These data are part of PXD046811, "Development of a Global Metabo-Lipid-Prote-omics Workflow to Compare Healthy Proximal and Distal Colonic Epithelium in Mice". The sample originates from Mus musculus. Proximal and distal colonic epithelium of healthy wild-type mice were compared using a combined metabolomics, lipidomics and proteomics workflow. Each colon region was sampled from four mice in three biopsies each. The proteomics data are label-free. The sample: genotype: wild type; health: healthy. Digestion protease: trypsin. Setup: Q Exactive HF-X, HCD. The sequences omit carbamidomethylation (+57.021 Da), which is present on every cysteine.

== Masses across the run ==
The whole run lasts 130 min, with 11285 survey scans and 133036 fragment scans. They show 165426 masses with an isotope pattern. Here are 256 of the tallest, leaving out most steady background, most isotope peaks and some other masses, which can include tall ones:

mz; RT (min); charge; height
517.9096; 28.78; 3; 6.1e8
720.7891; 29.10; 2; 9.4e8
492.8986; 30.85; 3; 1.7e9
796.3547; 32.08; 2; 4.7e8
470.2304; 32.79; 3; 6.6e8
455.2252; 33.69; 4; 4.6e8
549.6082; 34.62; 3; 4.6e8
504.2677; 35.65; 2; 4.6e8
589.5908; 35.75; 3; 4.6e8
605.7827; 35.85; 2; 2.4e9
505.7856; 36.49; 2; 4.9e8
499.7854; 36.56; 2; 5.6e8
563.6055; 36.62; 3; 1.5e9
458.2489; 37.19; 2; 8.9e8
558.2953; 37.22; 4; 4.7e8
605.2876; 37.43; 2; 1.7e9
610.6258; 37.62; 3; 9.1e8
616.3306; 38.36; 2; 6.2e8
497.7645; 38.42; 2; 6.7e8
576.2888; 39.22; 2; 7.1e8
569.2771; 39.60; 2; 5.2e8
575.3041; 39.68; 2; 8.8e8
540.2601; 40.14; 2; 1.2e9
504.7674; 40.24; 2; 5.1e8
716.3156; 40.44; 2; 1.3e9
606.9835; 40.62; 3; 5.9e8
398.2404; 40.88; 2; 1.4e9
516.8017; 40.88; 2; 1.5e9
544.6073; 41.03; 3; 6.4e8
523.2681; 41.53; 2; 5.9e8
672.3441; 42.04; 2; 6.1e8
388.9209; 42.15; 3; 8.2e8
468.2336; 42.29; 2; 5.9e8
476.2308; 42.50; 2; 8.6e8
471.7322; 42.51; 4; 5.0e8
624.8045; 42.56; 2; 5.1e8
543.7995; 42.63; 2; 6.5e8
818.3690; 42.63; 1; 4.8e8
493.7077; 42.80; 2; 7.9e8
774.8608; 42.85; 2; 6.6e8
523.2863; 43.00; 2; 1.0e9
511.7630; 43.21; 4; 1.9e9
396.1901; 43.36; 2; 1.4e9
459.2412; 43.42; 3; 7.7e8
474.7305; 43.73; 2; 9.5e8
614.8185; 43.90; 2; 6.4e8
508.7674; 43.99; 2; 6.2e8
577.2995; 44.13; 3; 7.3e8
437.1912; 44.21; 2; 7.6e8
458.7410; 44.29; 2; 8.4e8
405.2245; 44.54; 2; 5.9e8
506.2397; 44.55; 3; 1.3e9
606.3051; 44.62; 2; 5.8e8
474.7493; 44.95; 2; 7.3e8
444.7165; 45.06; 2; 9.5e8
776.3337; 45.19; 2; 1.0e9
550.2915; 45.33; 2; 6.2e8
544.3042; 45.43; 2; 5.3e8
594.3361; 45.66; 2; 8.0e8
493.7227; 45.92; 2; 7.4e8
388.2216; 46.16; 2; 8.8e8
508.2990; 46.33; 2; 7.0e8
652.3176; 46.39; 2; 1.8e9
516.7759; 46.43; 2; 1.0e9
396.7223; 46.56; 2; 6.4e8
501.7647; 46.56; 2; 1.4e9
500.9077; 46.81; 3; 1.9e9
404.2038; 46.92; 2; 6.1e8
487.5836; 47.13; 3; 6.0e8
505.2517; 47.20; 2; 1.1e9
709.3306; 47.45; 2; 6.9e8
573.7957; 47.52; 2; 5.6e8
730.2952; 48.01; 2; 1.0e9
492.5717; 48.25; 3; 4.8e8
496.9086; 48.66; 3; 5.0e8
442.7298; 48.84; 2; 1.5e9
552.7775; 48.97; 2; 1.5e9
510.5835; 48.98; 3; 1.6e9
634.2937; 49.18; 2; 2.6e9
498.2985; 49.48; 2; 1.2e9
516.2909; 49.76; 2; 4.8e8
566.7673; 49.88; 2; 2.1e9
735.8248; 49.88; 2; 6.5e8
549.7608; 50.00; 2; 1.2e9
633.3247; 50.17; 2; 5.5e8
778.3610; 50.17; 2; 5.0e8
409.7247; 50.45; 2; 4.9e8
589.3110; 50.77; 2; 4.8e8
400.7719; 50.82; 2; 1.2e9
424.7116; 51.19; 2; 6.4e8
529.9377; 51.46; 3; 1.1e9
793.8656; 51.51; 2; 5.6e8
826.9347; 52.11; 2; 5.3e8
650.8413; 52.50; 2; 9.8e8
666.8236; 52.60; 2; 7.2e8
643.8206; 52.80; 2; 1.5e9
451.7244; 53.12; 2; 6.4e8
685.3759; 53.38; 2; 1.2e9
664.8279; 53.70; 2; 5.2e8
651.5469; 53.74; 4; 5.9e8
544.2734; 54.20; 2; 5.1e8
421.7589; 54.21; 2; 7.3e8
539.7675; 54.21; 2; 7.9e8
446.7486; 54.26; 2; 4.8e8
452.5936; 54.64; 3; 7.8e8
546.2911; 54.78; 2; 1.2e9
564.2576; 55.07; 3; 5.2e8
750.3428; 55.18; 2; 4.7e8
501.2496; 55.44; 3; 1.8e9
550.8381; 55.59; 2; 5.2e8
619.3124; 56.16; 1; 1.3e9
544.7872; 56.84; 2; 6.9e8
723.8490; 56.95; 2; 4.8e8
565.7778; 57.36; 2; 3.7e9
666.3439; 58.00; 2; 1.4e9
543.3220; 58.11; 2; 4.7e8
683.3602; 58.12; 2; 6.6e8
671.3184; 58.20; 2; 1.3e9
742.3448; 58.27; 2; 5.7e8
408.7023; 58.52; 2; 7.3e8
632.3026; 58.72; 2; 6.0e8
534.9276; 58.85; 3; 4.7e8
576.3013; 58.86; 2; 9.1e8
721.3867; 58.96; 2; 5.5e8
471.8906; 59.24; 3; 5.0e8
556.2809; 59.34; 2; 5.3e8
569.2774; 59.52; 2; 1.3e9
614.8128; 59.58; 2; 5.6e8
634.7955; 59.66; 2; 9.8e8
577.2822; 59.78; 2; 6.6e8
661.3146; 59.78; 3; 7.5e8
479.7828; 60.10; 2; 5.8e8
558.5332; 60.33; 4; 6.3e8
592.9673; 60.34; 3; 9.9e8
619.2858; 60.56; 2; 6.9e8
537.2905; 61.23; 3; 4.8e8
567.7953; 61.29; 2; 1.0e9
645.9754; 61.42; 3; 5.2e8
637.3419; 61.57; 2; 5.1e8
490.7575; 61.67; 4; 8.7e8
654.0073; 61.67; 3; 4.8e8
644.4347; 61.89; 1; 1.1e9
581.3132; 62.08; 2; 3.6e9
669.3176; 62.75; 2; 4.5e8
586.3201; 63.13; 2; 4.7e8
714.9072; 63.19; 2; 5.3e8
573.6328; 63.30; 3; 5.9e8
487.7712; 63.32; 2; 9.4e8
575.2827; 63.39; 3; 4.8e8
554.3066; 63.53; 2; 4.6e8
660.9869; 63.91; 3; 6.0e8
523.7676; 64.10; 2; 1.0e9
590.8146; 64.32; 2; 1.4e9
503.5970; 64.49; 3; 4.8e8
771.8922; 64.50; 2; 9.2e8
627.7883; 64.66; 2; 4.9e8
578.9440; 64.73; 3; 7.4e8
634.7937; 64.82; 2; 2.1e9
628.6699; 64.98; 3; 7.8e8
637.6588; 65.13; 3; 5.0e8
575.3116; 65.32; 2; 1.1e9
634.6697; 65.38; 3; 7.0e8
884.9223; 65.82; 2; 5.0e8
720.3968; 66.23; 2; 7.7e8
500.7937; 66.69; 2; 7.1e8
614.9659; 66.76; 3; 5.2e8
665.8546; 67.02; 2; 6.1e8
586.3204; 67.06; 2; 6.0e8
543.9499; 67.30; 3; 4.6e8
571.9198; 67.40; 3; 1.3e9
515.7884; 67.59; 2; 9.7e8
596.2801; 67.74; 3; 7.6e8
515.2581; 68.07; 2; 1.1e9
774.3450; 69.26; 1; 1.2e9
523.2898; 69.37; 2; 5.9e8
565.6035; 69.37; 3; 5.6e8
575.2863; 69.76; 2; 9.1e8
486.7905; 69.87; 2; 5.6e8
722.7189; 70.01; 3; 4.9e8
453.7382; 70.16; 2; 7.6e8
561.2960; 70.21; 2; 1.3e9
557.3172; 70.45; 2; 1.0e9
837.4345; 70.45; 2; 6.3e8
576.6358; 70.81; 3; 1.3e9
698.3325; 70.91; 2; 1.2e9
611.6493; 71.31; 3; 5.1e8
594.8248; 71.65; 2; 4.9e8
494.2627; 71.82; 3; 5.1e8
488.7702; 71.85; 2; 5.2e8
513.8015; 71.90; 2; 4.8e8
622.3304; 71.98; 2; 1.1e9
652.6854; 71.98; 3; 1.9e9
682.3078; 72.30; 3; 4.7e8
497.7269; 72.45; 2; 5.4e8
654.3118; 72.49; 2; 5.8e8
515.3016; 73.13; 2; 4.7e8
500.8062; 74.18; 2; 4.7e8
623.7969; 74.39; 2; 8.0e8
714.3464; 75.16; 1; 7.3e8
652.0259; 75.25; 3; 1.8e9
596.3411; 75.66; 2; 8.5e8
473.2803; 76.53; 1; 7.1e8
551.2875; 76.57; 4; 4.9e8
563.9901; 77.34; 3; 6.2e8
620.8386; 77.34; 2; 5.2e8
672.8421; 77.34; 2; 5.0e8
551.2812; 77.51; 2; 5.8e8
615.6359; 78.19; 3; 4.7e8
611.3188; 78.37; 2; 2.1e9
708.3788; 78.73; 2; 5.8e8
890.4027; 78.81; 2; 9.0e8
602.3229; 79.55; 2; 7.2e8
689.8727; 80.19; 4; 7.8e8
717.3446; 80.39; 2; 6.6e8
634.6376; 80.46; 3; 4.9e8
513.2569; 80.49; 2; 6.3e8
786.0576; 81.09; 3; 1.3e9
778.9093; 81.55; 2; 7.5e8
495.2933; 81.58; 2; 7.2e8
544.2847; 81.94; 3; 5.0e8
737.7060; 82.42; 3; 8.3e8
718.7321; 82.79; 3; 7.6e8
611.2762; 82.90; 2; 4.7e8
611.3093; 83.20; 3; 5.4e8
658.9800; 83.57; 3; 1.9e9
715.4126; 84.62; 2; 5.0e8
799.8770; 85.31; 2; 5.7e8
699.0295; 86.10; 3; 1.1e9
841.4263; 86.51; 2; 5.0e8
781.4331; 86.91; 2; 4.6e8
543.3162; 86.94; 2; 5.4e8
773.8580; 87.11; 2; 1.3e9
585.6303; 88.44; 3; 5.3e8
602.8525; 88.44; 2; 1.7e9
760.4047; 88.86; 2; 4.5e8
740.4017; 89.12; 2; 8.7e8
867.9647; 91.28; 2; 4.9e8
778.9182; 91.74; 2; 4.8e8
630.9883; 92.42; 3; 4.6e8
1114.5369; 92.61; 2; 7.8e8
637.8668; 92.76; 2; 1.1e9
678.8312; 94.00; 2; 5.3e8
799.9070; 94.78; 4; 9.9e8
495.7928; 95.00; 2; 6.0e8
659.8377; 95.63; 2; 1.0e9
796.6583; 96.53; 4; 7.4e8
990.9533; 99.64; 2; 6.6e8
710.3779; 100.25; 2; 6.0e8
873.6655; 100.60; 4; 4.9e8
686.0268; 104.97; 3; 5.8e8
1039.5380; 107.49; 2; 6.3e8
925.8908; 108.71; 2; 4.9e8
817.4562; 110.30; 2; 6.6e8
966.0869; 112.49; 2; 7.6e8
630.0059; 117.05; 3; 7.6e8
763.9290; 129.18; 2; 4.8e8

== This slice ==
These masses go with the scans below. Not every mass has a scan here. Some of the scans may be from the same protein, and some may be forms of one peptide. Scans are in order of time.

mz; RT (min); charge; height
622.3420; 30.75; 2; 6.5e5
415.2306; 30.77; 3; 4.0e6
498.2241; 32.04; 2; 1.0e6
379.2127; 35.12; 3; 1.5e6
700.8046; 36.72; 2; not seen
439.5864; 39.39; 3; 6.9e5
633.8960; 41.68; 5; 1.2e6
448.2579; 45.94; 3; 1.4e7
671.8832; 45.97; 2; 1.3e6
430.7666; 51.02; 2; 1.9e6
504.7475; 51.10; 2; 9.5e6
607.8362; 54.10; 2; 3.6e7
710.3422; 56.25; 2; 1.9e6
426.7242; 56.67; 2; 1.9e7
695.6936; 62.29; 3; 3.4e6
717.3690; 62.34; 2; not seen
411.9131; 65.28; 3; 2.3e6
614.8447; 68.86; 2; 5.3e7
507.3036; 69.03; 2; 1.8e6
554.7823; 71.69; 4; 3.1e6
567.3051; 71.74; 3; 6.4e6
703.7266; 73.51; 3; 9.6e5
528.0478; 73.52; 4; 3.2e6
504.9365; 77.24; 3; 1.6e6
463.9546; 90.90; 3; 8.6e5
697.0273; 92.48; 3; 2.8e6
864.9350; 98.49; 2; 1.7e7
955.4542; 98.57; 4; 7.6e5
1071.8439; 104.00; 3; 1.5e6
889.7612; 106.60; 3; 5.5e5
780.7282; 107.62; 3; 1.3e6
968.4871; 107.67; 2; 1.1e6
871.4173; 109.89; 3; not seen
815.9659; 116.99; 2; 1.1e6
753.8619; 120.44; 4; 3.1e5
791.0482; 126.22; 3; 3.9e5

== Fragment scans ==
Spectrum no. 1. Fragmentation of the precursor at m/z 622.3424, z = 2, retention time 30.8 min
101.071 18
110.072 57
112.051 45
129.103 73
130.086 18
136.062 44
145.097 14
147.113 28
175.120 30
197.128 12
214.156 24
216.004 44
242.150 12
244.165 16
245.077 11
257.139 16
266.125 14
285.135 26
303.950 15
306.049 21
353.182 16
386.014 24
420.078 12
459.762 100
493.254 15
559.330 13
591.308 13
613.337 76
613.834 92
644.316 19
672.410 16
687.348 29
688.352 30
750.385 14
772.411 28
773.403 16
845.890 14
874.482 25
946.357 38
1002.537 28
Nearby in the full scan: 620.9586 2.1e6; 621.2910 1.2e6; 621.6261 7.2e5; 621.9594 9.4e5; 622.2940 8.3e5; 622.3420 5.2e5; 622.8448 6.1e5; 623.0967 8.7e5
Candidates: {"QLQSDLQQKR": "99%"}
Peak identities:
| m/z | ion |
|---|---|
| 101.071 | a1 |
| 175.120 | y1 |
| 214.156 | a2 |
| 242.150 | b2 |
| 353.182 | b3-NH3 |
| 493.254 | y8-NH3²⁺ |
| 559.330 | y4 |
| 613.337 | precursor-H2O²⁺ |
| 613.834 | precursor-NH3²⁺ |
| 672.410 | y5 |
| 874.482 | y7 |
| 1002.537 | y8 |

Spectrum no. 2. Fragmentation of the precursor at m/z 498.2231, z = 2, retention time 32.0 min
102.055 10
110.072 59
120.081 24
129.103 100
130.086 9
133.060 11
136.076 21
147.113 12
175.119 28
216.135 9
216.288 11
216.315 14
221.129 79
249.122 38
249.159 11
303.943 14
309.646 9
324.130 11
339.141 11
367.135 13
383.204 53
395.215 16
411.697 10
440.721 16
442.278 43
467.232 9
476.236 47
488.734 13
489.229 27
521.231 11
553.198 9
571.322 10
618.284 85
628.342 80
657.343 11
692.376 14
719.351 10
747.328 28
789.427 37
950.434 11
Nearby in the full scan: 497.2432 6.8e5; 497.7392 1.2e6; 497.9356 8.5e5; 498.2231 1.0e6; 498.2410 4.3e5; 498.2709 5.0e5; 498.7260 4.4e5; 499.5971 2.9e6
Candidates: {"TFEPSSGDR": "90%"}
Peak identities:
| m/z | ion |
|---|---|
| 102.055 | immonium E |
| 120.081 | immonium F |
| 175.119 | y1 |
| 221.129 | a2 |
| 249.122 | b2 |
| 309.646 | y6²⁺ |
| 521.231 | y5 |
| 618.284 | y6 |
| 747.328 | y7 |

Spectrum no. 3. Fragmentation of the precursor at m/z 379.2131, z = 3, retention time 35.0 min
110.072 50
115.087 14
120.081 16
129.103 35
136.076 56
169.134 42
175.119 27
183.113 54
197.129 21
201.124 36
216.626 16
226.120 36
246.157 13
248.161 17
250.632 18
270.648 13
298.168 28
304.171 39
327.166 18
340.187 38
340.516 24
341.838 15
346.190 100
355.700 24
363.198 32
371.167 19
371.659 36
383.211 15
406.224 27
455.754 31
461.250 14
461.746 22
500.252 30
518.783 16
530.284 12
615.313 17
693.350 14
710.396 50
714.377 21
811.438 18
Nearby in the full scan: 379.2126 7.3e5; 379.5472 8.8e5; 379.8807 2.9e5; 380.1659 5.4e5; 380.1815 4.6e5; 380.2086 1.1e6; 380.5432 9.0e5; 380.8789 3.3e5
Candidates: {"VPQTPLHTSR": "99%"}
Peak identities:
| m/z | ion |
|---|---|
| 110.072 | immonium H |
| 169.134 | a2 |
| 175.119 | y1 |
| 197.129 | b2 |
| 250.632 | y4²⁺ |
| 298.168 | y5-H2O²⁺ |
| 327.166 | internal PQT |
| 346.190 | y9³⁺ |
| 355.700 | y6²⁺ |
| 363.198 | y3 |
| 406.224 | y7²⁺ |
| 461.250 | y8-H2O²⁺ |
| 461.746 | y8-NH3²⁺ |
| 500.252 | y4 |
| 518.783 | y9²⁺ |
| 710.396 | y6 |
| 811.438 | y7 |

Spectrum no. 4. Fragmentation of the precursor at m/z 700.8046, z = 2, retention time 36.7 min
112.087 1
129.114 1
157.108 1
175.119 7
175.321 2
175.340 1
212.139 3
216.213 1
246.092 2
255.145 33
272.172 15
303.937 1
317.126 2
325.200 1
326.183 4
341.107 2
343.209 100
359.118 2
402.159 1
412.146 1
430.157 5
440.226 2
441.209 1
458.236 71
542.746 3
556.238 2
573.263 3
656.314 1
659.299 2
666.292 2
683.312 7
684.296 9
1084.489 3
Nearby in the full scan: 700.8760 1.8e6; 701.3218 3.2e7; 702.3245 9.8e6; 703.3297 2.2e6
Candidates: {"NMAPGAGCSPGEPR": "90%"}
Peak identities:
| m/z | ion |
|---|---|
| 112.087 | immonium R-NH3 |
| 129.114 | immonium R |
| 157.108 | y1-H2O |
| 175.119 | y1 |
| 246.092 | b2 |
| 255.145 | y2-NH3 |
| 272.172 | y2 |
| 317.126 | b3 |
| 440.226 | y4-H2O |
| 441.209 | y4-NH3 |
| 458.236 | y4 |
| 542.746 | y11²⁺ |
| 1084.489 | y11 |

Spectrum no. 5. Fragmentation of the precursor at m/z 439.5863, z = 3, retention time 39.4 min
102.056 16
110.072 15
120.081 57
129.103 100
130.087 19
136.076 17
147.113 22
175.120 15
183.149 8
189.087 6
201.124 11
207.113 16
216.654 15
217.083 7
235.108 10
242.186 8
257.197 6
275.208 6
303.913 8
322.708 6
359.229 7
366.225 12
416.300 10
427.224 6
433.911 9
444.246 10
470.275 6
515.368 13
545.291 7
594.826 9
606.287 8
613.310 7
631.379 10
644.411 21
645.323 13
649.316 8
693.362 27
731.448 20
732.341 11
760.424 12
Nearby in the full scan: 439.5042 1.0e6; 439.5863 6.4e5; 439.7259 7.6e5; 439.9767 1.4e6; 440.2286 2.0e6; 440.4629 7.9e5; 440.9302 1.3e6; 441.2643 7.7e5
Candidates: {"KVSEIEDQLKK": "99%"}
Peak identities:
| m/z | ion |
|---|---|
| 102.056 | immonium E |
| 129.103 | y1-H2O |
| 130.087 | y1-NH3 |
| 147.113 | y1 |
| 257.197 | y2-H2O |
| 275.208 | y2 |
| 427.224 | b4-NH3 |
| 433.911 | precursor-NH3³⁺ |
| 444.246 | b4 |
| 545.291 | y9²⁺ |
| 594.826 | y10²⁺ |
| 631.379 | y5 |
| 760.424 | y6 |

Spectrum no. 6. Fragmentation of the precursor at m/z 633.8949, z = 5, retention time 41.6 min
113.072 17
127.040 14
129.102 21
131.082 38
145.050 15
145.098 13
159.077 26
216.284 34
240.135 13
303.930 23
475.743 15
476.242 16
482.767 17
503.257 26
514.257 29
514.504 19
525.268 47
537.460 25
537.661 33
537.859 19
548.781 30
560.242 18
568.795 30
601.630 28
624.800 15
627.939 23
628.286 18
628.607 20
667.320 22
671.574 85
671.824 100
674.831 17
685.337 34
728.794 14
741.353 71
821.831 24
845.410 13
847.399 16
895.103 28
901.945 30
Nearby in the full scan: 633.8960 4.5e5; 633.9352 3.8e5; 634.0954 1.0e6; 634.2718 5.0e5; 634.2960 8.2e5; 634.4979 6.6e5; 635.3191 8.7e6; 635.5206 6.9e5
Candidates: no peptide assigned

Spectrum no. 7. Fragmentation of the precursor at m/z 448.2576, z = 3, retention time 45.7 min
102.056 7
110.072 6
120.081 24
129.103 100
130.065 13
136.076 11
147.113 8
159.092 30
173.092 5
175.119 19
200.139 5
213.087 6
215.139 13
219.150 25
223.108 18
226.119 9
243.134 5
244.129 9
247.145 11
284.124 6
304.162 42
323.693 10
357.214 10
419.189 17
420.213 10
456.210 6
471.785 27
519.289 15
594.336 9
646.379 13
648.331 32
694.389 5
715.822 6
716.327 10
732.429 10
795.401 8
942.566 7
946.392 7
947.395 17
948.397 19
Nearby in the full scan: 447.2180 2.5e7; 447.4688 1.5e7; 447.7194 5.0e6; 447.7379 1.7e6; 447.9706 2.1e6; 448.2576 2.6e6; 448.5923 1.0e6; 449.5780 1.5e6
Candidates: {"IEGTPLETVQKK": "90%"}
Peak identities:
| m/z | ion |
|---|---|
| 102.056 | immonium E |
| 129.103 | y1-H2O |
| 147.113 | y1 |
| 215.139 | a2 |
| 243.134 | b2 |
| 471.785 | y8²⁺ |
| 732.429 | y6 |
| 942.566 | y8 |

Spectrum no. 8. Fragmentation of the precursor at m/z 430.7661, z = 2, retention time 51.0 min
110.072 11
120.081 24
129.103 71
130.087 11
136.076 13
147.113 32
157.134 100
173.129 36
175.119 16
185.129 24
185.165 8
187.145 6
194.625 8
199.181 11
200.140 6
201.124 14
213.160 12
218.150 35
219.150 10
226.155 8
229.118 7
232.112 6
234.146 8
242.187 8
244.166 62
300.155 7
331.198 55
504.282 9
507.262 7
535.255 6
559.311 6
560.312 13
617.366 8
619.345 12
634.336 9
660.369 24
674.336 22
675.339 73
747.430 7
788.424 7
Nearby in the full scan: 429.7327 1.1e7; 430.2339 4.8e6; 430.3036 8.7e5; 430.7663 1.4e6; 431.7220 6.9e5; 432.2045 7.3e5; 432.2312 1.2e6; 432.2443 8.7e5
Candidates: {"LKFIDPK": "85%", "KIDFLPK": "10%"}
The evidence is split between these peptides.
Peak identities for the first candidate:
| m/z | ion |
|---|---|
| 120.081 | immonium F |
| 129.103 | y1-H2O |
| 130.087 | y1-NH3 |
| 147.113 | y1 |
| 226.155 | y2-H2O |
| 242.187 | b2 |
| 244.166 | y2 |
| 504.282 | internal KFID |
| 617.366 | b5 |
| 619.345 | y5 |
Another precursor seems to contribute: ALDLDPSK/2 at m/z 429.73, with b2 185.129, y2 234.146, b3 300.155, y3 331.198, y5 559.311, y6 674.336

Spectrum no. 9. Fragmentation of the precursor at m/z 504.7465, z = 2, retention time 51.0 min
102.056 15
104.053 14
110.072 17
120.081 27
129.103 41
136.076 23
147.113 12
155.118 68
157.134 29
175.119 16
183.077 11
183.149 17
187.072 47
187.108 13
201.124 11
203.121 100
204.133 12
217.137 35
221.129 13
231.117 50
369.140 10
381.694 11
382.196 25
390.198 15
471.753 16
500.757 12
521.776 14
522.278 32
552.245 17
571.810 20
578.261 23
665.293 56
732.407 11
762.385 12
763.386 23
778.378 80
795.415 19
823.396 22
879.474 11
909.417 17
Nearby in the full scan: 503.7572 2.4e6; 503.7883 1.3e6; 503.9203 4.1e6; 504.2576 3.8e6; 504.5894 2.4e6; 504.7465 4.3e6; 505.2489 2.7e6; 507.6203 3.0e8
Candidates: {"VMLSGMGEGK": "99%"}
Peak identities:
| m/z | ion |
|---|---|
| 102.056 | immonium E |
| 104.053 | immonium M |
| 129.103 | y1-H2O |
| 147.113 | y1 |
| 187.108 | y2-NH3 |
| 203.121 | a2 |
| 204.133 | y2 |
| 231.117 | b2 |
| 390.198 | y4 |
| 578.261 | y6 |
| 665.293 | y7 |
| 778.378 | y8 |
| 909.417 | y9 |

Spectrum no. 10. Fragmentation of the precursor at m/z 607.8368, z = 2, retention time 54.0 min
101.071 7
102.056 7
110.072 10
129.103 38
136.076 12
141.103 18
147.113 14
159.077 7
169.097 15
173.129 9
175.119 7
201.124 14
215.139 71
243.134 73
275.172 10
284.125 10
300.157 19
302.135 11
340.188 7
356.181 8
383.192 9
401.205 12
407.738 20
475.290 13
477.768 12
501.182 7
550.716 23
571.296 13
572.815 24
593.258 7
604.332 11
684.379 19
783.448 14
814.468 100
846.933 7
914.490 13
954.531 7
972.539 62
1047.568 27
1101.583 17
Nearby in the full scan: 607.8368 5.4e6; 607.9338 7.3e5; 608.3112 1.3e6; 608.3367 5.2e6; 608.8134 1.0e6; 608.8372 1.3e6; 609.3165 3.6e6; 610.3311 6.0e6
Relative to scan 7, the neutral mass is about 128.09 Da lighter. Recurring here: that scan's b2 and y1. Moved by the same mass, divided by the ion's charge: scan 7's y6 to 604.332 (y5 here), y8 to 814.468 (y7 here), y8²⁺ to 407.738 (y7²⁺ here).
Candidates: {"IEGTPLETVQK": "99%"}
Peak identities:
| m/z | ion |
|---|---|
| 101.071 | immonium Q |
| 102.056 | immonium E |
| 129.103 | y1-H2O |
| 147.113 | y1 |
| 159.077 | internal GT |
| 173.129 | internal TV-CO |
| 201.124 | internal TV |
| 215.139 | a2 |
| 243.134 | b2 |
| 275.172 | y2 |
| 300.157 | b3 |
| 340.188 | internal PLE |
| 383.192 | b4-H2O |
| 401.205 | b4 |
| 407.738 | y7²⁺ |
| 475.290 | y4 |
| 477.768 | y9-H2O²⁺ |
| 604.332 | y5 |
| 814.468 | y7 |
| 954.531 | y9-H2O |
| 972.539 | y9 |
| 1101.583 | y10 |

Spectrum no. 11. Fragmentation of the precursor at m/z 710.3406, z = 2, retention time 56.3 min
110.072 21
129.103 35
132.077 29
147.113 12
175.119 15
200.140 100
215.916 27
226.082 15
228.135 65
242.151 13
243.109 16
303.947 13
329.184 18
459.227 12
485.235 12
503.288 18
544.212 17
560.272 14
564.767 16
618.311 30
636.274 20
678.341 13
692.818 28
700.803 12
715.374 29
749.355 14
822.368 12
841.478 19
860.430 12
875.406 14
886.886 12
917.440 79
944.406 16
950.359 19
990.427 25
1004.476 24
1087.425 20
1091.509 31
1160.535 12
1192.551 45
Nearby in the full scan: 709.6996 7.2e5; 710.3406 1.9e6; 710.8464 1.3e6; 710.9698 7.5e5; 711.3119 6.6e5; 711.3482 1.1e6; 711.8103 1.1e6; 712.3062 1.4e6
Candidates: {"NLTSSPAMN(deam)GDLAK": "98%"}
Peak identities:
| m/z | ion |
|---|---|
| 129.103 | y1-H2O |
| 147.113 | y1 |
| 200.140 | a2 |
| 228.135 | b2 |
| 329.184 | b3 |
| 459.227 | y9²⁺ |
| 485.235 | b5-H2O |
| 503.288 | y5 |
| 618.311 | y6 |
| 749.355 | y7 |
| 917.440 | y9 |
| 1004.476 | y10 |
| 1091.509 | y11 |
| 1192.551 | y12 |

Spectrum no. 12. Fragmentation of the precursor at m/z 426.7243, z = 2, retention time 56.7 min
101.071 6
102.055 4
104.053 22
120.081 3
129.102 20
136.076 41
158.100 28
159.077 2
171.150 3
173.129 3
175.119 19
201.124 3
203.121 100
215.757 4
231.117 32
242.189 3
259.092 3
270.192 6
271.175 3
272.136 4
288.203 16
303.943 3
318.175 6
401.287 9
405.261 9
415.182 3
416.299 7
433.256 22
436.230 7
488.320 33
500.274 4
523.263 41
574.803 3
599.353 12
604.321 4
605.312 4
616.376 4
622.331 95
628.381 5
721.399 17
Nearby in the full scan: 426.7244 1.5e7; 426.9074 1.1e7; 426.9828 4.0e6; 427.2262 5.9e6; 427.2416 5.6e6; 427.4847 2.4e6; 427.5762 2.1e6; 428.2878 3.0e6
Candidates: {"MVVSFNR": "99%"}
Peak identities:
| m/z | ion |
|---|---|
| 104.053 | immonium M |
| 120.081 | immonium F |
| 175.119 | y1 |
| 203.121 | a2 |
| 231.117 | b2 |
| 272.136 | y2-NH3 |
| 436.230 | y3 |
| 523.263 | y4 |
| 604.321 | y5-H2O |
| 622.331 | y5 |
| 721.399 | y6 |

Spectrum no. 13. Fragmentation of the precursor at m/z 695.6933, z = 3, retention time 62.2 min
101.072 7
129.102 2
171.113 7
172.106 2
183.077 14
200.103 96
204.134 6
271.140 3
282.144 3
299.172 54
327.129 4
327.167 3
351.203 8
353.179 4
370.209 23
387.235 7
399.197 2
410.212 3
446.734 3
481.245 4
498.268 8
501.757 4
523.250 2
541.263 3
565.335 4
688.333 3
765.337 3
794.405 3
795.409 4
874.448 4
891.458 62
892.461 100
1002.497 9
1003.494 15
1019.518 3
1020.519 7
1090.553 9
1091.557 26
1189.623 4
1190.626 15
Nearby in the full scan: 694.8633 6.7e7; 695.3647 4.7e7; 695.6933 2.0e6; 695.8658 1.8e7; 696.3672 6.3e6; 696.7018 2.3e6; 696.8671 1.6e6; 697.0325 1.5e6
Candidates: {"APAIRPGGTLGLSETADSDTR": "60%"}
Peak identities:
| m/z | ion |
|---|---|
| 765.337 | y7 |
| 795.409 | b17-H2O²⁺ |
Another precursor seems to contribute: AQVAQPGGDTIFGK/2 at m/z 694.86, with b2 200.103, y2 204.134, b3 299.172, y3 351.203, b4 370.209, b5 498.268, y5 565.335, y8 794.405, y9 891.458, y10 1019.518, y11 1090.553, y12 1189.623

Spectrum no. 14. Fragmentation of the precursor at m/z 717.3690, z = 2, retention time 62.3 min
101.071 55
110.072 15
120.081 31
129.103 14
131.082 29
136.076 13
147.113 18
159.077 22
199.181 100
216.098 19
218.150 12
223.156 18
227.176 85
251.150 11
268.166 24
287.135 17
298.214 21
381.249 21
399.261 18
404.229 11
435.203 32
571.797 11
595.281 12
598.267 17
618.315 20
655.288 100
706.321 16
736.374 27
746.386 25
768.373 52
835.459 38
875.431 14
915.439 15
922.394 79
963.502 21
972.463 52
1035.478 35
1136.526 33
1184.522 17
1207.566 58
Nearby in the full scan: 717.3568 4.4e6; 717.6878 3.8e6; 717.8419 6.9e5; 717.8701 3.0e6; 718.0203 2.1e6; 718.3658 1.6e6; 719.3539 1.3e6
Candidates: {"ILATLSENNMEAK": "99%"}
Peak identities:
| m/z | ion |
|---|---|
| 129.103 | y1-H2O |
| 147.113 | y1 |
| 199.181 | a2 |
| 218.150 | y2 |
| 227.176 | b2 |
| 298.214 | b3 |
| 381.249 | b4-H2O |
| 399.261 | b4 |
| 595.281 | y11-H2O²⁺ |
| 706.321 | y6 |
| 922.394 | y8 |
| 1035.478 | y9 |
| 1136.526 | y10 |
| 1207.566 | y11 |
Another precursor seems to contribute: SAQLQHAVQSQGFIGYCQK/3 at m/z 717.36, with b2 159.077, b3 287.135, y3 435.203, y4 598.267, y5 655.288, b7 736.374, y6 768.373, y7 915.439, b9 963.502, y8 972.463

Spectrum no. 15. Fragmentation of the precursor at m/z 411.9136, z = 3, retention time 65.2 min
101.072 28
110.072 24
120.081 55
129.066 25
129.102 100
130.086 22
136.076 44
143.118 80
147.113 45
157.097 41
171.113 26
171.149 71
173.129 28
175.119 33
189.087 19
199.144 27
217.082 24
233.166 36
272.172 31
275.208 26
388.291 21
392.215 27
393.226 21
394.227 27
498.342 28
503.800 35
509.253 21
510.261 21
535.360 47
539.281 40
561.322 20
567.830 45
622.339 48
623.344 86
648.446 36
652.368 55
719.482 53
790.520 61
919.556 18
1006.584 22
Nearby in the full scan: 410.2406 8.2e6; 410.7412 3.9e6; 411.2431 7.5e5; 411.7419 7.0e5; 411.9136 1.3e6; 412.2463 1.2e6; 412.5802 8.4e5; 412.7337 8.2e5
Candidates: {"VGASEAALFLKK": "99%"}
Peak identities:
| m/z | ion |
|---|---|
| 101.072 | internal GA-CO |
| 120.081 | immonium F |
| 129.066 | internal GA |
| 129.102 | a2 |
| 130.086 | y1-NH3 |
| 147.113 | y1 |
| 157.097 | b2 |
| 189.087 | internal SE-CO |
| 217.082 | internal SE |
| 275.208 | y2 |
| 388.291 | y3 |
| 503.800 | y9²⁺ |
| 535.360 | y4 |
| 567.830 | y11²⁺ |
| 648.446 | y5 |
| 719.482 | y6 |
| 790.520 | y7 |
| 919.556 | y8 |
| 1006.584 | y9 |

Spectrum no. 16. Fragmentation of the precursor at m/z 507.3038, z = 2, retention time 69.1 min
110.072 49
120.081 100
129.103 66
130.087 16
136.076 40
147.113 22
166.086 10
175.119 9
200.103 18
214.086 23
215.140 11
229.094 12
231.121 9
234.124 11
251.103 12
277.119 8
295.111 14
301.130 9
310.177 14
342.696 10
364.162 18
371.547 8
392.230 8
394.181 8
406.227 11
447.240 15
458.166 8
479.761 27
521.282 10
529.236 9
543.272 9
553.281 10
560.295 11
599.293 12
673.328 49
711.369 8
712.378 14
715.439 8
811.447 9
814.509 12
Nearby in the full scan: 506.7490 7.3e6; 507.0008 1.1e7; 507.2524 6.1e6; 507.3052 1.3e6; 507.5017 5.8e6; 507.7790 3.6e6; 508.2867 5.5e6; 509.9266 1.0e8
Candidates: {"AQVVDLLQK": "90%"}
Peak identities:
| m/z | ion |
|---|---|
| 129.103 | y1-H2O |
| 130.087 | y1-NH3 |
| 147.113 | y1 |
| 200.103 | b2 |
| 715.439 | y6 |
| 814.509 | y7 |
Another precursor seems to contribute: GKHFELVFM(ox)VM(ox)PEHYK/4 at m/z 506.75, with y2 310.177, b5 599.293, y5 673.328, b6 712.378, b7 811.447

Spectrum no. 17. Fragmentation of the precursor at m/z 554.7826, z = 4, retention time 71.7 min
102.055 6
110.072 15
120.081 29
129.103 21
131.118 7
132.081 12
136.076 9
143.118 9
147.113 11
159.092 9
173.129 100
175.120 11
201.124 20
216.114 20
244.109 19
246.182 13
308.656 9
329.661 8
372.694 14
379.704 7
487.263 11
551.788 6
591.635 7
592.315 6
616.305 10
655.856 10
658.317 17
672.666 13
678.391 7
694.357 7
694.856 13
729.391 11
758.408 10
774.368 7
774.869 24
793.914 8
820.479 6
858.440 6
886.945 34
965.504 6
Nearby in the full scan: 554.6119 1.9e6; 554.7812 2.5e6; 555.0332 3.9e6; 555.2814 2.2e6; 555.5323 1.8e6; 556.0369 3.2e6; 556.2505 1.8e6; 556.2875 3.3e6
Candidates: {"SIGWGEEFSLSKHPQGTEVK": "90%"}
Peak identities:
| m/z | ion |
|---|---|
| 102.055 | immonium E |
| 110.072 | immonium H |
| 120.081 | immonium F |
| 129.103 | y1-H2O |
| 147.113 | y1 |
| 159.092 | immonium W |
| 173.129 | a2 |
| 201.124 | b2 |
| 216.114 | internal GW-CO |
| 244.109 | internal GW |
| 246.182 | y2 |
| 379.704 | y7²⁺ |
| 591.635 | y16³⁺ |
| 655.856 | y12²⁺ |
| 672.666 | y18³⁺ |
| 729.391 | y13²⁺ |
| 758.408 | y7 |
| 793.914 | y14²⁺ |
| 858.440 | y15²⁺ |
| 886.945 | y16²⁺ |

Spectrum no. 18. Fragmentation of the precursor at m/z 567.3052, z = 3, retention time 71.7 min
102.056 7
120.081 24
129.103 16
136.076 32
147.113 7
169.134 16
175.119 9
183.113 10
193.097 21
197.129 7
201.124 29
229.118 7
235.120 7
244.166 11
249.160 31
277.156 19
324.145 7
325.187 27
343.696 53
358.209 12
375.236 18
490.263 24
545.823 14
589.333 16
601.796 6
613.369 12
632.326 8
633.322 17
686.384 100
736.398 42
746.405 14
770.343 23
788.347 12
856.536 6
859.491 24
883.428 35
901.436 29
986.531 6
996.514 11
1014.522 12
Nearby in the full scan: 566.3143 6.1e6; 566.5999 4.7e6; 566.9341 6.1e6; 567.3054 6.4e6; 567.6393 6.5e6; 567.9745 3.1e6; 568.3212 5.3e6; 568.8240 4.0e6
Candidates: {"EVSGSRGDLIPVDSLR": "99%"}
Peak identities:
| m/z | ion |
|---|---|
| 102.056 | a1 |
| 169.134 | internal PV-CO |
| 175.119 | y1 |
| 197.129 | internal PV |
| 201.124 | a2 |
| 229.118 | b2 |
| 343.696 | y6²⁺ |
| 358.209 | y3-NH3 |
| 375.236 | y3 |
| 490.263 | y4 |
| 589.333 | y5 |
| 686.384 | y6 |
| 736.398 | y14²⁺ |
| 770.343 | b8-H2O |
| 788.347 | b8 |
| 883.428 | b9-H2O |
| 901.436 | b9 |
| 986.531 | a10 |
| 996.514 | b10-H2O |
| 1014.522 | b10 |

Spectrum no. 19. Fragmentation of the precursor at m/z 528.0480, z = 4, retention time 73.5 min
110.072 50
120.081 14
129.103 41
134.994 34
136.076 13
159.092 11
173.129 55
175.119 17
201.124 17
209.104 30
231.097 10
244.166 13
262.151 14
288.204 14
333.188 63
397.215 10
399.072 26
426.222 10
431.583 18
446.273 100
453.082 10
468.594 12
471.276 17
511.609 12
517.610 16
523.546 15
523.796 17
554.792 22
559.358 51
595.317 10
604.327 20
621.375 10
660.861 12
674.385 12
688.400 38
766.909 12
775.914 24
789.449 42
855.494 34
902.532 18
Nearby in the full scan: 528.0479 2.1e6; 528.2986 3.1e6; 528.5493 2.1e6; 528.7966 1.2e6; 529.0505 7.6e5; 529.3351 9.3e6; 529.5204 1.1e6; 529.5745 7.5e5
Candidates: {"HALKGAGTDEKVLTEIIASR": "99%"}
Peak identities:
| m/z | ion |
|---|---|
| 110.072 | immonium H |
| 175.119 | y1 |
| 209.104 | b2 |
| 231.097 | internal TE |
| 262.151 | y2 |
| 333.188 | y3 |
| 426.222 | b9²⁺ |
| 446.273 | y4 |
| 517.610 | b15³⁺ |
| 523.546 | precursor-H2O⁴⁺ |
| 523.796 | precursor-NH3⁴⁺ |
| 554.792 | b11²⁺ |
| 559.358 | y5 |
| 595.317 | b12-H2O²⁺ |
| 604.327 | b12²⁺ |
| 688.400 | y6 |
| 766.909 | b15-H2O²⁺ |
| 775.914 | b15²⁺ |
| 789.449 | y7 |
| 902.532 | y8 |

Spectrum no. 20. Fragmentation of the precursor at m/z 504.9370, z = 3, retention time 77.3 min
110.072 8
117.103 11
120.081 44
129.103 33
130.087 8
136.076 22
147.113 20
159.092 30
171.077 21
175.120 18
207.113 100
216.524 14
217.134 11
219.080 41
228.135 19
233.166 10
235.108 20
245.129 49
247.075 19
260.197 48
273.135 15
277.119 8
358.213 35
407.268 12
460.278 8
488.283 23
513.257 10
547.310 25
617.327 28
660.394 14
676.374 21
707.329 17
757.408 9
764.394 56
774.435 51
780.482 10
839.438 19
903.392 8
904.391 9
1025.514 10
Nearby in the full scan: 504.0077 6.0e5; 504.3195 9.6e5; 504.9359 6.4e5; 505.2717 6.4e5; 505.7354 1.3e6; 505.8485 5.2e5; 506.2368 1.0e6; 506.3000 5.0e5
Candidates: {"VQFLWYGTTNKR": "90%"}
Peak identities:
| m/z | ion |
|---|---|
| 120.081 | immonium F |
| 136.076 | immonium Y |
| 159.092 | immonium W |
| 175.120 | y1 |
| 228.135 | b2 |
| 488.283 | b4 |
| 513.257 | y8²⁺ |
| 676.374 | y6 |
| 839.438 | y7 |
| 1025.514 | y8 |
Another precursor seems to contribute: SFNLSALEK/2 at m/z 504.77, with y1 147.113, b2 235.108, y4 460.278, y5 547.310, y6 660.394, y7 774.435

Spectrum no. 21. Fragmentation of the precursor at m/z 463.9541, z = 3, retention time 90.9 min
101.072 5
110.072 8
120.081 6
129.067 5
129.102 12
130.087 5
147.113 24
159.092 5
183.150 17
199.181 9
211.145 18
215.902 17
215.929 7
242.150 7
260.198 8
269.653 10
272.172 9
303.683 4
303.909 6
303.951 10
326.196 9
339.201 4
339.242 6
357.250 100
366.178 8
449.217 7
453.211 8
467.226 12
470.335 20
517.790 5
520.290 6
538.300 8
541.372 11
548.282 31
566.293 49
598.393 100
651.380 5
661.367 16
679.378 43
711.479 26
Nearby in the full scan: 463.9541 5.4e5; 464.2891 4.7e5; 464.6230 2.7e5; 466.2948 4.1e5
Candidates: {"IDHTVLLGALPLK": "99%"}
Peak identities:
| m/z | ion |
|---|---|
| 101.072 | internal GA-CO |
| 110.072 | immonium H |
| 129.067 | internal GA |
| 129.102 | y1-H2O |
| 130.087 | y1-NH3 |
| 147.113 | y1 |
| 183.150 | internal LP-CO |
| 211.145 | internal LP |
| 242.150 | internal LGA |
| 260.198 | y2 |
| 339.201 | internal GALP |
| 339.242 | y3-H2O |
| 357.250 | y3 |
| 366.178 | b3 |
| 449.217 | b4-H2O |
| 453.211 | internal DHTV |
| 467.226 | b4 |
| 470.335 | y4 |
| 538.300 | a5 |
| 541.372 | y5 |
| 548.282 | b5-H2O |
| 566.293 | b5 |
| 598.393 | y6 |
| 651.380 | a6 |
| 661.367 | b6-H2O |
| 679.378 | b6 |
| 711.479 | y7 |

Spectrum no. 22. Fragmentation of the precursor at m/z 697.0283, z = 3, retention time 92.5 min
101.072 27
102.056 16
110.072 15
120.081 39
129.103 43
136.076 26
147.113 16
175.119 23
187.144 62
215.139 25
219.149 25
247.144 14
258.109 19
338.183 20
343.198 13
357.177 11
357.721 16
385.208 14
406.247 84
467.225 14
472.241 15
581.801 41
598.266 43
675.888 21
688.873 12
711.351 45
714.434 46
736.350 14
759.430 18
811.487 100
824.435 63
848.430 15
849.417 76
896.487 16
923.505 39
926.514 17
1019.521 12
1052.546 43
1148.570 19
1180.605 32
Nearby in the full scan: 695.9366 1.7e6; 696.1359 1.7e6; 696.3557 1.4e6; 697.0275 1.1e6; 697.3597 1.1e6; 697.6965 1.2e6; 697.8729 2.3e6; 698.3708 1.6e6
Candidates: {"DDYKTLINAEDPPMIVVR": "90%"}
Peak identities:
| m/z | ion |
|---|---|
| 102.056 | immonium E |
| 136.076 | immonium Y |
| 175.119 | y1 |
| 357.721 | y6²⁺ |
| 406.247 | y7²⁺ |
| 714.434 | y6 |
| 736.350 | b6 |
| 811.487 | y7 |
| 926.514 | y8 |
Another precursor seems to contribute: TLQEVLIMEYR/2 at m/z 697.87, with b2 215.139, y2 338.183, b3 343.198, y3 467.225, b4 472.241, y4 598.266, y5 711.351, y6 824.435, y7 923.505, y8 1052.546, y9 1180.605

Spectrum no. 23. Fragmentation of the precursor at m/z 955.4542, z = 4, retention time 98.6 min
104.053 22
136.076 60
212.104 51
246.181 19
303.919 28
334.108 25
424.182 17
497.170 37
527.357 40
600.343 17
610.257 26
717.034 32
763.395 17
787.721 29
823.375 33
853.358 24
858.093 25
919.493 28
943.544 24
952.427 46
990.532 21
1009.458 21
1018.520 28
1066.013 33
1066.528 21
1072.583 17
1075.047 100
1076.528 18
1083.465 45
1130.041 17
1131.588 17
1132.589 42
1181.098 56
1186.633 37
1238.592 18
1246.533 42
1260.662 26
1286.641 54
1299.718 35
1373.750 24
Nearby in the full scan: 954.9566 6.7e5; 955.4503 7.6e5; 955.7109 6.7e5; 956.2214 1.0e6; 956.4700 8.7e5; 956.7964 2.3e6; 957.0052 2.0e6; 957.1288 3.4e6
Candidates: {"ALCNHDAAVMYPNPDPLETQSGVLDFYGQRPWR selected as M+1": "60%"}
Peak identities:
| m/z | ion |
|---|---|
| 104.053 | immonium M |
| 136.076 | immonium Y |
| 212.104 | internal PN |
| 424.182 | internal PNPD |
| 717.034 | y18³⁺ |
| 787.721 | y20³⁺ |
| 853.358 | b8 |
| 858.093 | y22³⁺ |
| 952.427 | b9 |
| 1066.528 | y18-NH3²⁺ |
| 1075.047 | y18²⁺ |
| 1083.465 | b10 |
| 1181.098 | y20²⁺ |
| 1246.533 | b11 |
| 1286.641 | y22²⁺ |

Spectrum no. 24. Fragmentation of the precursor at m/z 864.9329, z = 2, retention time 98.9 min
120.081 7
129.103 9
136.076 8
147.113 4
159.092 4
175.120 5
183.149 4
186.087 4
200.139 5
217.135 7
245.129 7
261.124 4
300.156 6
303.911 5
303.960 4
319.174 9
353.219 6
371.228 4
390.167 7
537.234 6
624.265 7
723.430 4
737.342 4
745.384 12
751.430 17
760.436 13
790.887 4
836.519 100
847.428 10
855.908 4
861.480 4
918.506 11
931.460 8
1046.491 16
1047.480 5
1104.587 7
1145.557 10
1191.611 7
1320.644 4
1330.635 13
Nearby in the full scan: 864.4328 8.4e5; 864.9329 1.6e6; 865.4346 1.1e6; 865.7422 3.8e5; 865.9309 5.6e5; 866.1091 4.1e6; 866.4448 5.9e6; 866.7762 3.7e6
Candidates: {"ELGVGQVDWGDDLGLR": "90%"}
Peak identities:
| m/z | ion |
|---|---|
| 159.092 | immonium W |
| 175.120 | y1 |
| 300.156 | b3 |
| 745.384 | y7 |
| 931.460 | y8 |
| 1046.491 | y9 |
| 1145.557 | y10 |
| 1330.635 | y12 |

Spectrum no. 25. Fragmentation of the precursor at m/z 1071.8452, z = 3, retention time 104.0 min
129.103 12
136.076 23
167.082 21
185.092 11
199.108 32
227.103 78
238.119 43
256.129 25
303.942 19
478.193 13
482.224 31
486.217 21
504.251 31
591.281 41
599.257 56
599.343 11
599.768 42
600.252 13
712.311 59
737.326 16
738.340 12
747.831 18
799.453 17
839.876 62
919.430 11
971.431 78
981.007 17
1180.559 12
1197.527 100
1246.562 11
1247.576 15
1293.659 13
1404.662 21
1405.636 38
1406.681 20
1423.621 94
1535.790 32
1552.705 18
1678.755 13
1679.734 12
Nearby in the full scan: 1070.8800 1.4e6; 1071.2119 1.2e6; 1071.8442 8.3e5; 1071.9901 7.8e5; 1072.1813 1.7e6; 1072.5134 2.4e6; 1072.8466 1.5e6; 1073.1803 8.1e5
Candidates: {"YSCVNLSIKDILEPSAPEPEPECFGSFK": "90%"}
Peak identities:
| m/z | ion |
|---|---|
| 129.103 | y1-H2O |
| 136.076 | immonium Y |
| 167.082 | internal PS-H2O |
| 185.092 | internal PS |
| 199.108 | internal EP-CO |
| 227.103 | internal EP |
| 238.119 | internal PSA-H2O |
| 256.129 | internal PSA |
| 482.224 | internal PSAPE |
| 486.217 | y8²⁺ |
| 599.257 | y10²⁺ |
| 712.311 | y12²⁺ |
| 737.326 | b6 |
| 747.831 | y13²⁺ |
| 839.876 | y15²⁺ |
| 919.430 | b8-H2O |
| 971.431 | y8 |
| 1180.559 | b10 |
| 1197.527 | y10 |
| 1293.659 | b11 |
| 1405.636 | y12-H2O |
| 1423.621 | y12 |
| 1535.790 | b13 |
| 1678.755 | y15 |
Another precursor seems to contribute: AAGYDLFSAYDYTISPMEK/2 at m/z 1071.49, with b5 478.193, y4 504.251, b6 591.281, y10 1246.562

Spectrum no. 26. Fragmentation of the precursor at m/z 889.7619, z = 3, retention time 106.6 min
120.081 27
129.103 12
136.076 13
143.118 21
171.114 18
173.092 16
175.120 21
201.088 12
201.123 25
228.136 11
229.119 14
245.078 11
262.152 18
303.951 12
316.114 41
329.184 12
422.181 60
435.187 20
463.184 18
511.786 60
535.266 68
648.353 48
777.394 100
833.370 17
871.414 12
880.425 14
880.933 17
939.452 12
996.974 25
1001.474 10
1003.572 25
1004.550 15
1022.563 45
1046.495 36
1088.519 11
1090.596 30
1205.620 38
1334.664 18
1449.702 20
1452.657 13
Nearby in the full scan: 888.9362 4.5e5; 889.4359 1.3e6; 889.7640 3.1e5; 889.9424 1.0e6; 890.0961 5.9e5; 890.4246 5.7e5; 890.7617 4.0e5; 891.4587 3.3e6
Candidates: {"AEDFIVDVINVDYGMEDKNPIDR": "90%"}
Peak identities:
| m/z | ion |
|---|---|
| 120.081 | immonium F |
| 136.076 | immonium Y |
| 173.092 | a2 |
| 175.120 | y1 |
| 201.088 | b2 |
| 316.114 | b3 |
| 435.187 | a4 |
| 463.184 | b4 |
| 833.370 | y14²⁺ |
| 871.414 | b8-H2O |
| 880.933 | y15-H2O²⁺ |
| 939.452 | y16²⁺ |
| 996.974 | y17²⁺ |
| 1046.495 | y18²⁺ |
| 1452.657 | y12 |
Another precursor seems to contribute: GLGTDEDSLIEIICSR/2 at m/z 889.44, with b2 171.114, b3 228.136, y2 262.152, b4 329.184, y3 422.181, y4 535.266, y5 648.353, y6 777.394, y9 1090.596, y10 1205.620, y11 1334.664, y12 1449.702

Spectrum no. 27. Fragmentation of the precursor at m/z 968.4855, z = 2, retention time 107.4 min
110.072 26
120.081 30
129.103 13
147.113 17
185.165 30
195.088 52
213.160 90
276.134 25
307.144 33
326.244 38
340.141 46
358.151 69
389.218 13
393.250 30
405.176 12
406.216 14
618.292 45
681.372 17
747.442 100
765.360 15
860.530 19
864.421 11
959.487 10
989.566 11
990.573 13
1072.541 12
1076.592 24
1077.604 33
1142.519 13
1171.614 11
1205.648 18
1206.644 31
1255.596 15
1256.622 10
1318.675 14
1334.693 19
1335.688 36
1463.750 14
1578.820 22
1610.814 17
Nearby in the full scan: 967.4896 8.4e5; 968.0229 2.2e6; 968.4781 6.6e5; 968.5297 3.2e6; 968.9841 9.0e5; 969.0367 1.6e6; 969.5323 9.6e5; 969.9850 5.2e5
Candidates: {"HGYPLILYDVFPDVCK": "99%"}
Peak identities:
| m/z | ion |
|---|---|
| 110.072 | immonium H |
| 120.081 | immonium F |
| 129.103 | y1-H2O |
| 147.113 | y1 |
| 195.088 | b2 |
| 307.144 | y2 |
| 340.141 | b3-H2O |
| 358.151 | b3 |
| 406.216 | y3 |
| 618.292 | y5 |
| 681.372 | b6 |
| 765.360 | y6 |
| 864.421 | y7 |
| 959.487 | precursor-H2O²⁺ |
| 1072.541 | b9 |
| 1142.519 | y9 |
| 1171.614 | b10 |
| 1255.596 | y10 |
| 1318.675 | b11 |
| 1463.750 | y12-H2O |
| 1578.820 | y13 |
Another precursor seems to contribute: VLIFQEESEIPASVFVK/2 at m/z 968.03, with b2 213.160, b3 326.244, y3 393.250, y7 747.442, y8 860.530, y9 989.566, y10 1076.592, y11 1205.648

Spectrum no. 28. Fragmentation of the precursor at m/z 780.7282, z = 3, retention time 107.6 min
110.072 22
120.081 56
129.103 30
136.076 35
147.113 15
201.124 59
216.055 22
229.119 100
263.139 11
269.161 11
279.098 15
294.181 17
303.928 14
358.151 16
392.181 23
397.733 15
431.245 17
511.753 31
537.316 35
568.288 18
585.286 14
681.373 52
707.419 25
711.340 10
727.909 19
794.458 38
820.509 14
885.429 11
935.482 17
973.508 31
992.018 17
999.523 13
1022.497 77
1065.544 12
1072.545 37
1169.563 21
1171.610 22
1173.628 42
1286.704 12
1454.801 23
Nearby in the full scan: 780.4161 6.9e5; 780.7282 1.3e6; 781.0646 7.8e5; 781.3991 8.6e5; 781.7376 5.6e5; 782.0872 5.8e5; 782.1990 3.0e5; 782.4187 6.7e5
Against scan 27, the neutral mass is about 404.21 Da heavier. The peaks in common include scan 27's b3, b6, b9, b10 and y1. Shifted by that mass: scan 27's y5 to 1022.497 (y8 here), y6 to 1169.563 (y9 here).
Candidates: {"HGYPLILYDVFPDVCKEFK": "99%"}
Peak identities:
| m/z | ion |
|---|---|
| 110.072 | immonium H |
| 120.081 | immonium F |
| 129.103 | y1-H2O |
| 136.076 | immonium Y |
| 147.113 | y1 |
| 279.098 | internal YD |
| 294.181 | y2 |
| 358.151 | b3 |
| 392.181 | internal LYD |
| 397.733 | b7²⁺ |
| 511.753 | y8²⁺ |
| 568.288 | b5 |
| 585.286 | y9²⁺ |
| 681.373 | b6 |
| 794.458 | b7 |
| 992.018 | y16²⁺ |
| 1022.497 | y8 |
| 1072.545 | b9 |
| 1169.563 | y9 |
| 1171.610 | b10 |

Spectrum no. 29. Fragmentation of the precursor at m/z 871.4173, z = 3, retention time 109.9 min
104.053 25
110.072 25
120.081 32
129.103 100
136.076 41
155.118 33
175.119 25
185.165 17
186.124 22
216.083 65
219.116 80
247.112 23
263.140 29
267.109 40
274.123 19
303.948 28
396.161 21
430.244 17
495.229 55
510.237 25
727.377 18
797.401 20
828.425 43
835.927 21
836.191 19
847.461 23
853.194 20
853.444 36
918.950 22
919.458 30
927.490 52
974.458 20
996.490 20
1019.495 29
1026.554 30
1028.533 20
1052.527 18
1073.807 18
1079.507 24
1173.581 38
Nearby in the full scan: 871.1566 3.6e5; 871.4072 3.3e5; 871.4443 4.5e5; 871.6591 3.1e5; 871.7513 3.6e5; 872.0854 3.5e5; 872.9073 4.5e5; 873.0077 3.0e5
Candidates: {"HEPPALMNEMYCLVVTVQSHEK": "90%"}
Peak identities:
| m/z | ion |
|---|---|
| 104.053 | immonium M |
| 110.072 | immonium H |
| 129.103 | y1-H2O |
| 136.076 | immonium Y |
| 267.109 | b2 |
| 510.237 | b9²⁺ |
| 727.377 | y6 |
| 797.401 | y13²⁺ |
| 828.425 | y7 |
| 918.950 | y15²⁺ |
| 919.458 | y15²⁺ 13C |
| 927.490 | y8 |
| 1026.554 | y9 |
| 1173.581 | y20²⁺ |

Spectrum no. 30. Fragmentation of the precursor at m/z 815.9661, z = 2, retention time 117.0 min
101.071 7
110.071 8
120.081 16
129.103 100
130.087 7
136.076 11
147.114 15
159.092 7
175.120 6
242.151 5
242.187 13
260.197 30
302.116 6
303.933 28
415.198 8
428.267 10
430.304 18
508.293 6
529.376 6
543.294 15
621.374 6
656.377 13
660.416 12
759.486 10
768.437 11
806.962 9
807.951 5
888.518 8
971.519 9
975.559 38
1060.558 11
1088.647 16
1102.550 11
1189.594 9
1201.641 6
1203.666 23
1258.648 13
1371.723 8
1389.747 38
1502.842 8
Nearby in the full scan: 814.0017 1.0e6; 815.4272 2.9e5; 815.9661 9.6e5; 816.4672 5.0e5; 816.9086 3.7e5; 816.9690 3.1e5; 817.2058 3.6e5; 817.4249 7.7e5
Candidates: {"KLWDISEVMVGILK": "99%"}
Peak identities:
| m/z | ion |
|---|---|
| 129.103 | y1-H2O |
| 130.087 | y1-NH3 |
| 147.114 | y1 |
| 159.092 | immonium W |
| 242.187 | b2 |
| 260.197 | y2 |
| 302.116 | internal WD |
| 415.198 | internal LWD |
| 428.267 | b3 |
| 430.304 | y4 |
| 529.376 | y5 |
| 543.294 | b4 |
| 656.377 | b5 |
| 660.416 | y6 |
| 759.486 | y7 |
| 806.962 | precursor-H2O²⁺ |
| 888.518 | y8 |
| 971.519 | b8 |
| 975.559 | y9 |
| 1088.647 | y10 |
| 1102.550 | b9 |
| 1201.641 | b10 |
| 1203.666 | y11 |
| 1258.648 | b11 |
| 1371.723 | b12 |
| 1389.747 | y12 |
| 1502.842 | y13 |

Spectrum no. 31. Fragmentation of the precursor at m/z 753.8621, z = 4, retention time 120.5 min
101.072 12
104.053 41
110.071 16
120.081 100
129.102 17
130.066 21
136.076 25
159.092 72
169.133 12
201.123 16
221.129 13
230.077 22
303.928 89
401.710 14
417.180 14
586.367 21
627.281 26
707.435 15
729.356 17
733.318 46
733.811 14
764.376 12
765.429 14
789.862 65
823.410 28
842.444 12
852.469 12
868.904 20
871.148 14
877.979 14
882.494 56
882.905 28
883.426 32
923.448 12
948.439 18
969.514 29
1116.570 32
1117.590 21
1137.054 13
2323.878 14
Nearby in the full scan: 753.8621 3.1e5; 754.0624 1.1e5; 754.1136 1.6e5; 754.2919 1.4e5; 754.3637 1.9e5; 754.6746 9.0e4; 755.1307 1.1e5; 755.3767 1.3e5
Candidates: {"SPFHSMLHMGQPDLWMFSPIRVPWD selected as M+1": "90%"}
Peak identities:
| m/z | ion |
|---|---|
| 101.072 | immonium Q |
| 104.053 | immonium M |
| 110.071 | immonium H |
| 120.081 | immonium F |
| 159.092 | immonium W |
| 417.180 | y3 |
| 627.281 | b11²⁺ |
| 733.318 | b13²⁺ |
| 789.862 | b14²⁺ |
| 882.494 | y7 |
| 882.905 | b15²⁺ |
| 948.439 | b16²⁺ |
| 969.514 | y8 |
| 1116.570 | y9 |

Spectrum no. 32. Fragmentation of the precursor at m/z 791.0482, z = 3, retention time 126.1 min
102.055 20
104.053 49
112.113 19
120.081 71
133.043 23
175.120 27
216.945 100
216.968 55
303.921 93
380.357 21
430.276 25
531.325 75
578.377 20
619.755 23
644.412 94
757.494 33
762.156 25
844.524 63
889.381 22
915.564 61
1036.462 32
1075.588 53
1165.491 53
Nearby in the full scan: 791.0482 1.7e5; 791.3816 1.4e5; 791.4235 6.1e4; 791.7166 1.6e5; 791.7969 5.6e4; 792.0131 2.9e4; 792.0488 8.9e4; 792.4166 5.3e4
Candidates: {"LGSHTMDFFEMCASLITALAR": "99%"}
Peak identities:
| m/z | ion |
|---|---|
| 102.055 | immonium E |
| 104.053 | immonium M |
| 120.081 | immonium F |
| 133.043 | immonium C(cam) |
| 175.120 | y1 |
| 430.276 | y4 |
| 531.325 | y5 |
| 644.412 | y6 |
| 757.494 | y7 |
| 844.524 | y8 |
| 889.381 | b8 |
| 915.564 | y9 |
| 1036.462 | b9 |
| 1075.588 | y10 |
| 1165.491 | b10 |

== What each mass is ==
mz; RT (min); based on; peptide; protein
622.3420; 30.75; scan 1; QLQSDLQQKR; Iqgap1
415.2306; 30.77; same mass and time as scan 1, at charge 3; QLQSDLQQKR; Iqgap1
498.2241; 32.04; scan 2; TFEPSSGDR; Gsdmd
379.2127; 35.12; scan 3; VPQTPLHTSR; Mapkapk2
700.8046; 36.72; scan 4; NMAPGAGCSPGEPR; Tnks1bp1
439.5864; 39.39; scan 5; KVSEIEDQLKK; Golgb1
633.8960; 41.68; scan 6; unknown; -
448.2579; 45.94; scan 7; IEGTPLETVQKK; Ndufb3
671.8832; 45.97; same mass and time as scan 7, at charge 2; IEGTPLETVQKK; Ndufb3
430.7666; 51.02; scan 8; LKFIDPK; Ddx19a (or a close relative)
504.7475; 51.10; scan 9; VMLSGMGEGK; Gsdmd
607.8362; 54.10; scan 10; IEGTPLETVQK; Ndufb3
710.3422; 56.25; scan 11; NLTSSPAMN(deam)GDLAK; Tnks1bp1
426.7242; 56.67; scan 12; MVVSFNR; Iqgap1 (or a close relative)
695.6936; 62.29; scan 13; APAIRPGGTLGLSETADSDTR (uncertain); Tnks1bp1, if the peptide is right
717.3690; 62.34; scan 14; ILATLSENNMEAK; Mrpl46
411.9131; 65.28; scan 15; VGASEAALFLKK; Eps15l1
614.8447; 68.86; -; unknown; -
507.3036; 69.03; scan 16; AQVVDLLQK; Golgb1
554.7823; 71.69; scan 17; SIGWGEEFSLSKHPQGTEVK; Zbtb8os
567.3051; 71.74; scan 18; EVSGSRGDLIPVDSLR; Gsdmd
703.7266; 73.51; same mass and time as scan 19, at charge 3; HALKGAGTDEKVLTEIIASR; Anxa5
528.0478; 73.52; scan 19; HALKGAGTDEKVLTEIIASR; Anxa5
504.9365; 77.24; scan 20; VQFLWYGTTNKR; Man2a1
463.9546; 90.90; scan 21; IDHTVLLGALPLK; Ptpmt1
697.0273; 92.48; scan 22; DDYKTLINAEDPPMIVVR; Iqgap1
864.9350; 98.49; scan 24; ELGVGQVDWGDDLGLR; Tnks1bp1
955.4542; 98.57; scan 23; ALCNHDAAVMYPNPDPLETQSGVLDFYGQRPWR selected as M+1 (uncertain); Trappc11, if the peptide is right
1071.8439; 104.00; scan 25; YSCVNLSIKDILEPSAPEPEPECFGSFK; Gsdmd
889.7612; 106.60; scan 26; AEDFIVDVINVDYGMEDKNPIDR; Samhd1
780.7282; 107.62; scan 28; HGYPLILYDVFPDVCKEFK; Hibadh
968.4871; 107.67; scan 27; HGYPLILYDVFPDVCK; Hibadh
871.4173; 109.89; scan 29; HEPPALMNEMYCLVVTVQSHEK; Trappc11
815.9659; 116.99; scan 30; KLWDISEVMVGILK; Rdh14
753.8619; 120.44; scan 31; SPFHSMLHMGQPDLWMFSPIRVPWD selected as M+1; Plbd2
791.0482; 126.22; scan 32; LGSHTMDFFEMCASLITALAR; Prkaa2

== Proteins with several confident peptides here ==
- Scans 1, 12 and 22: 3 peptides of Ras GTPase-activating-like protein IQGAP1 (Iqgap1, Q9JKF1). These scans cover residues 349-358, 853-870 and 1054-1060 of its 1657 residues. 1 of the peptides could also come from a close relative.
- Scans 2, 9, 18 and 25: 4 peptides of Gasdermin-D (Gsdmd, Q9D8T2). These scans cover residues 15-30, 55-82, 95-104 and 240-248 of its 487 residues.
- Scans 4, 11 and 24: 3 peptides of 182 kDa tankyrase-1-binding protein (Tnks1bp1, P58871). These scans cover residues 243-256 and 1282-1311 of its 1720 residues. Scan 13 may belong here too.
- Scans 5 and 16: 2 peptides of Golgb1 protein (Golgb1, B2RWW2). These scans cover residues 280-288 and 2653-2663 of its 3238 residues.
- Scans 7 and 10: 2 peptides of NADH dehydrogenase [ubiquinone] 1 beta subcomplex subunit 3 (Ndufb3, Q9CQZ6). These scans cover residues 30-41 of its 104 residues.
- Scans 27 and 28: 2 peptides of 3-hydroxyisobutyrate dehydrogenase, mitochondrial (Hibadh, Q99L13). These scans cover residues 60-78 of its 335 residues.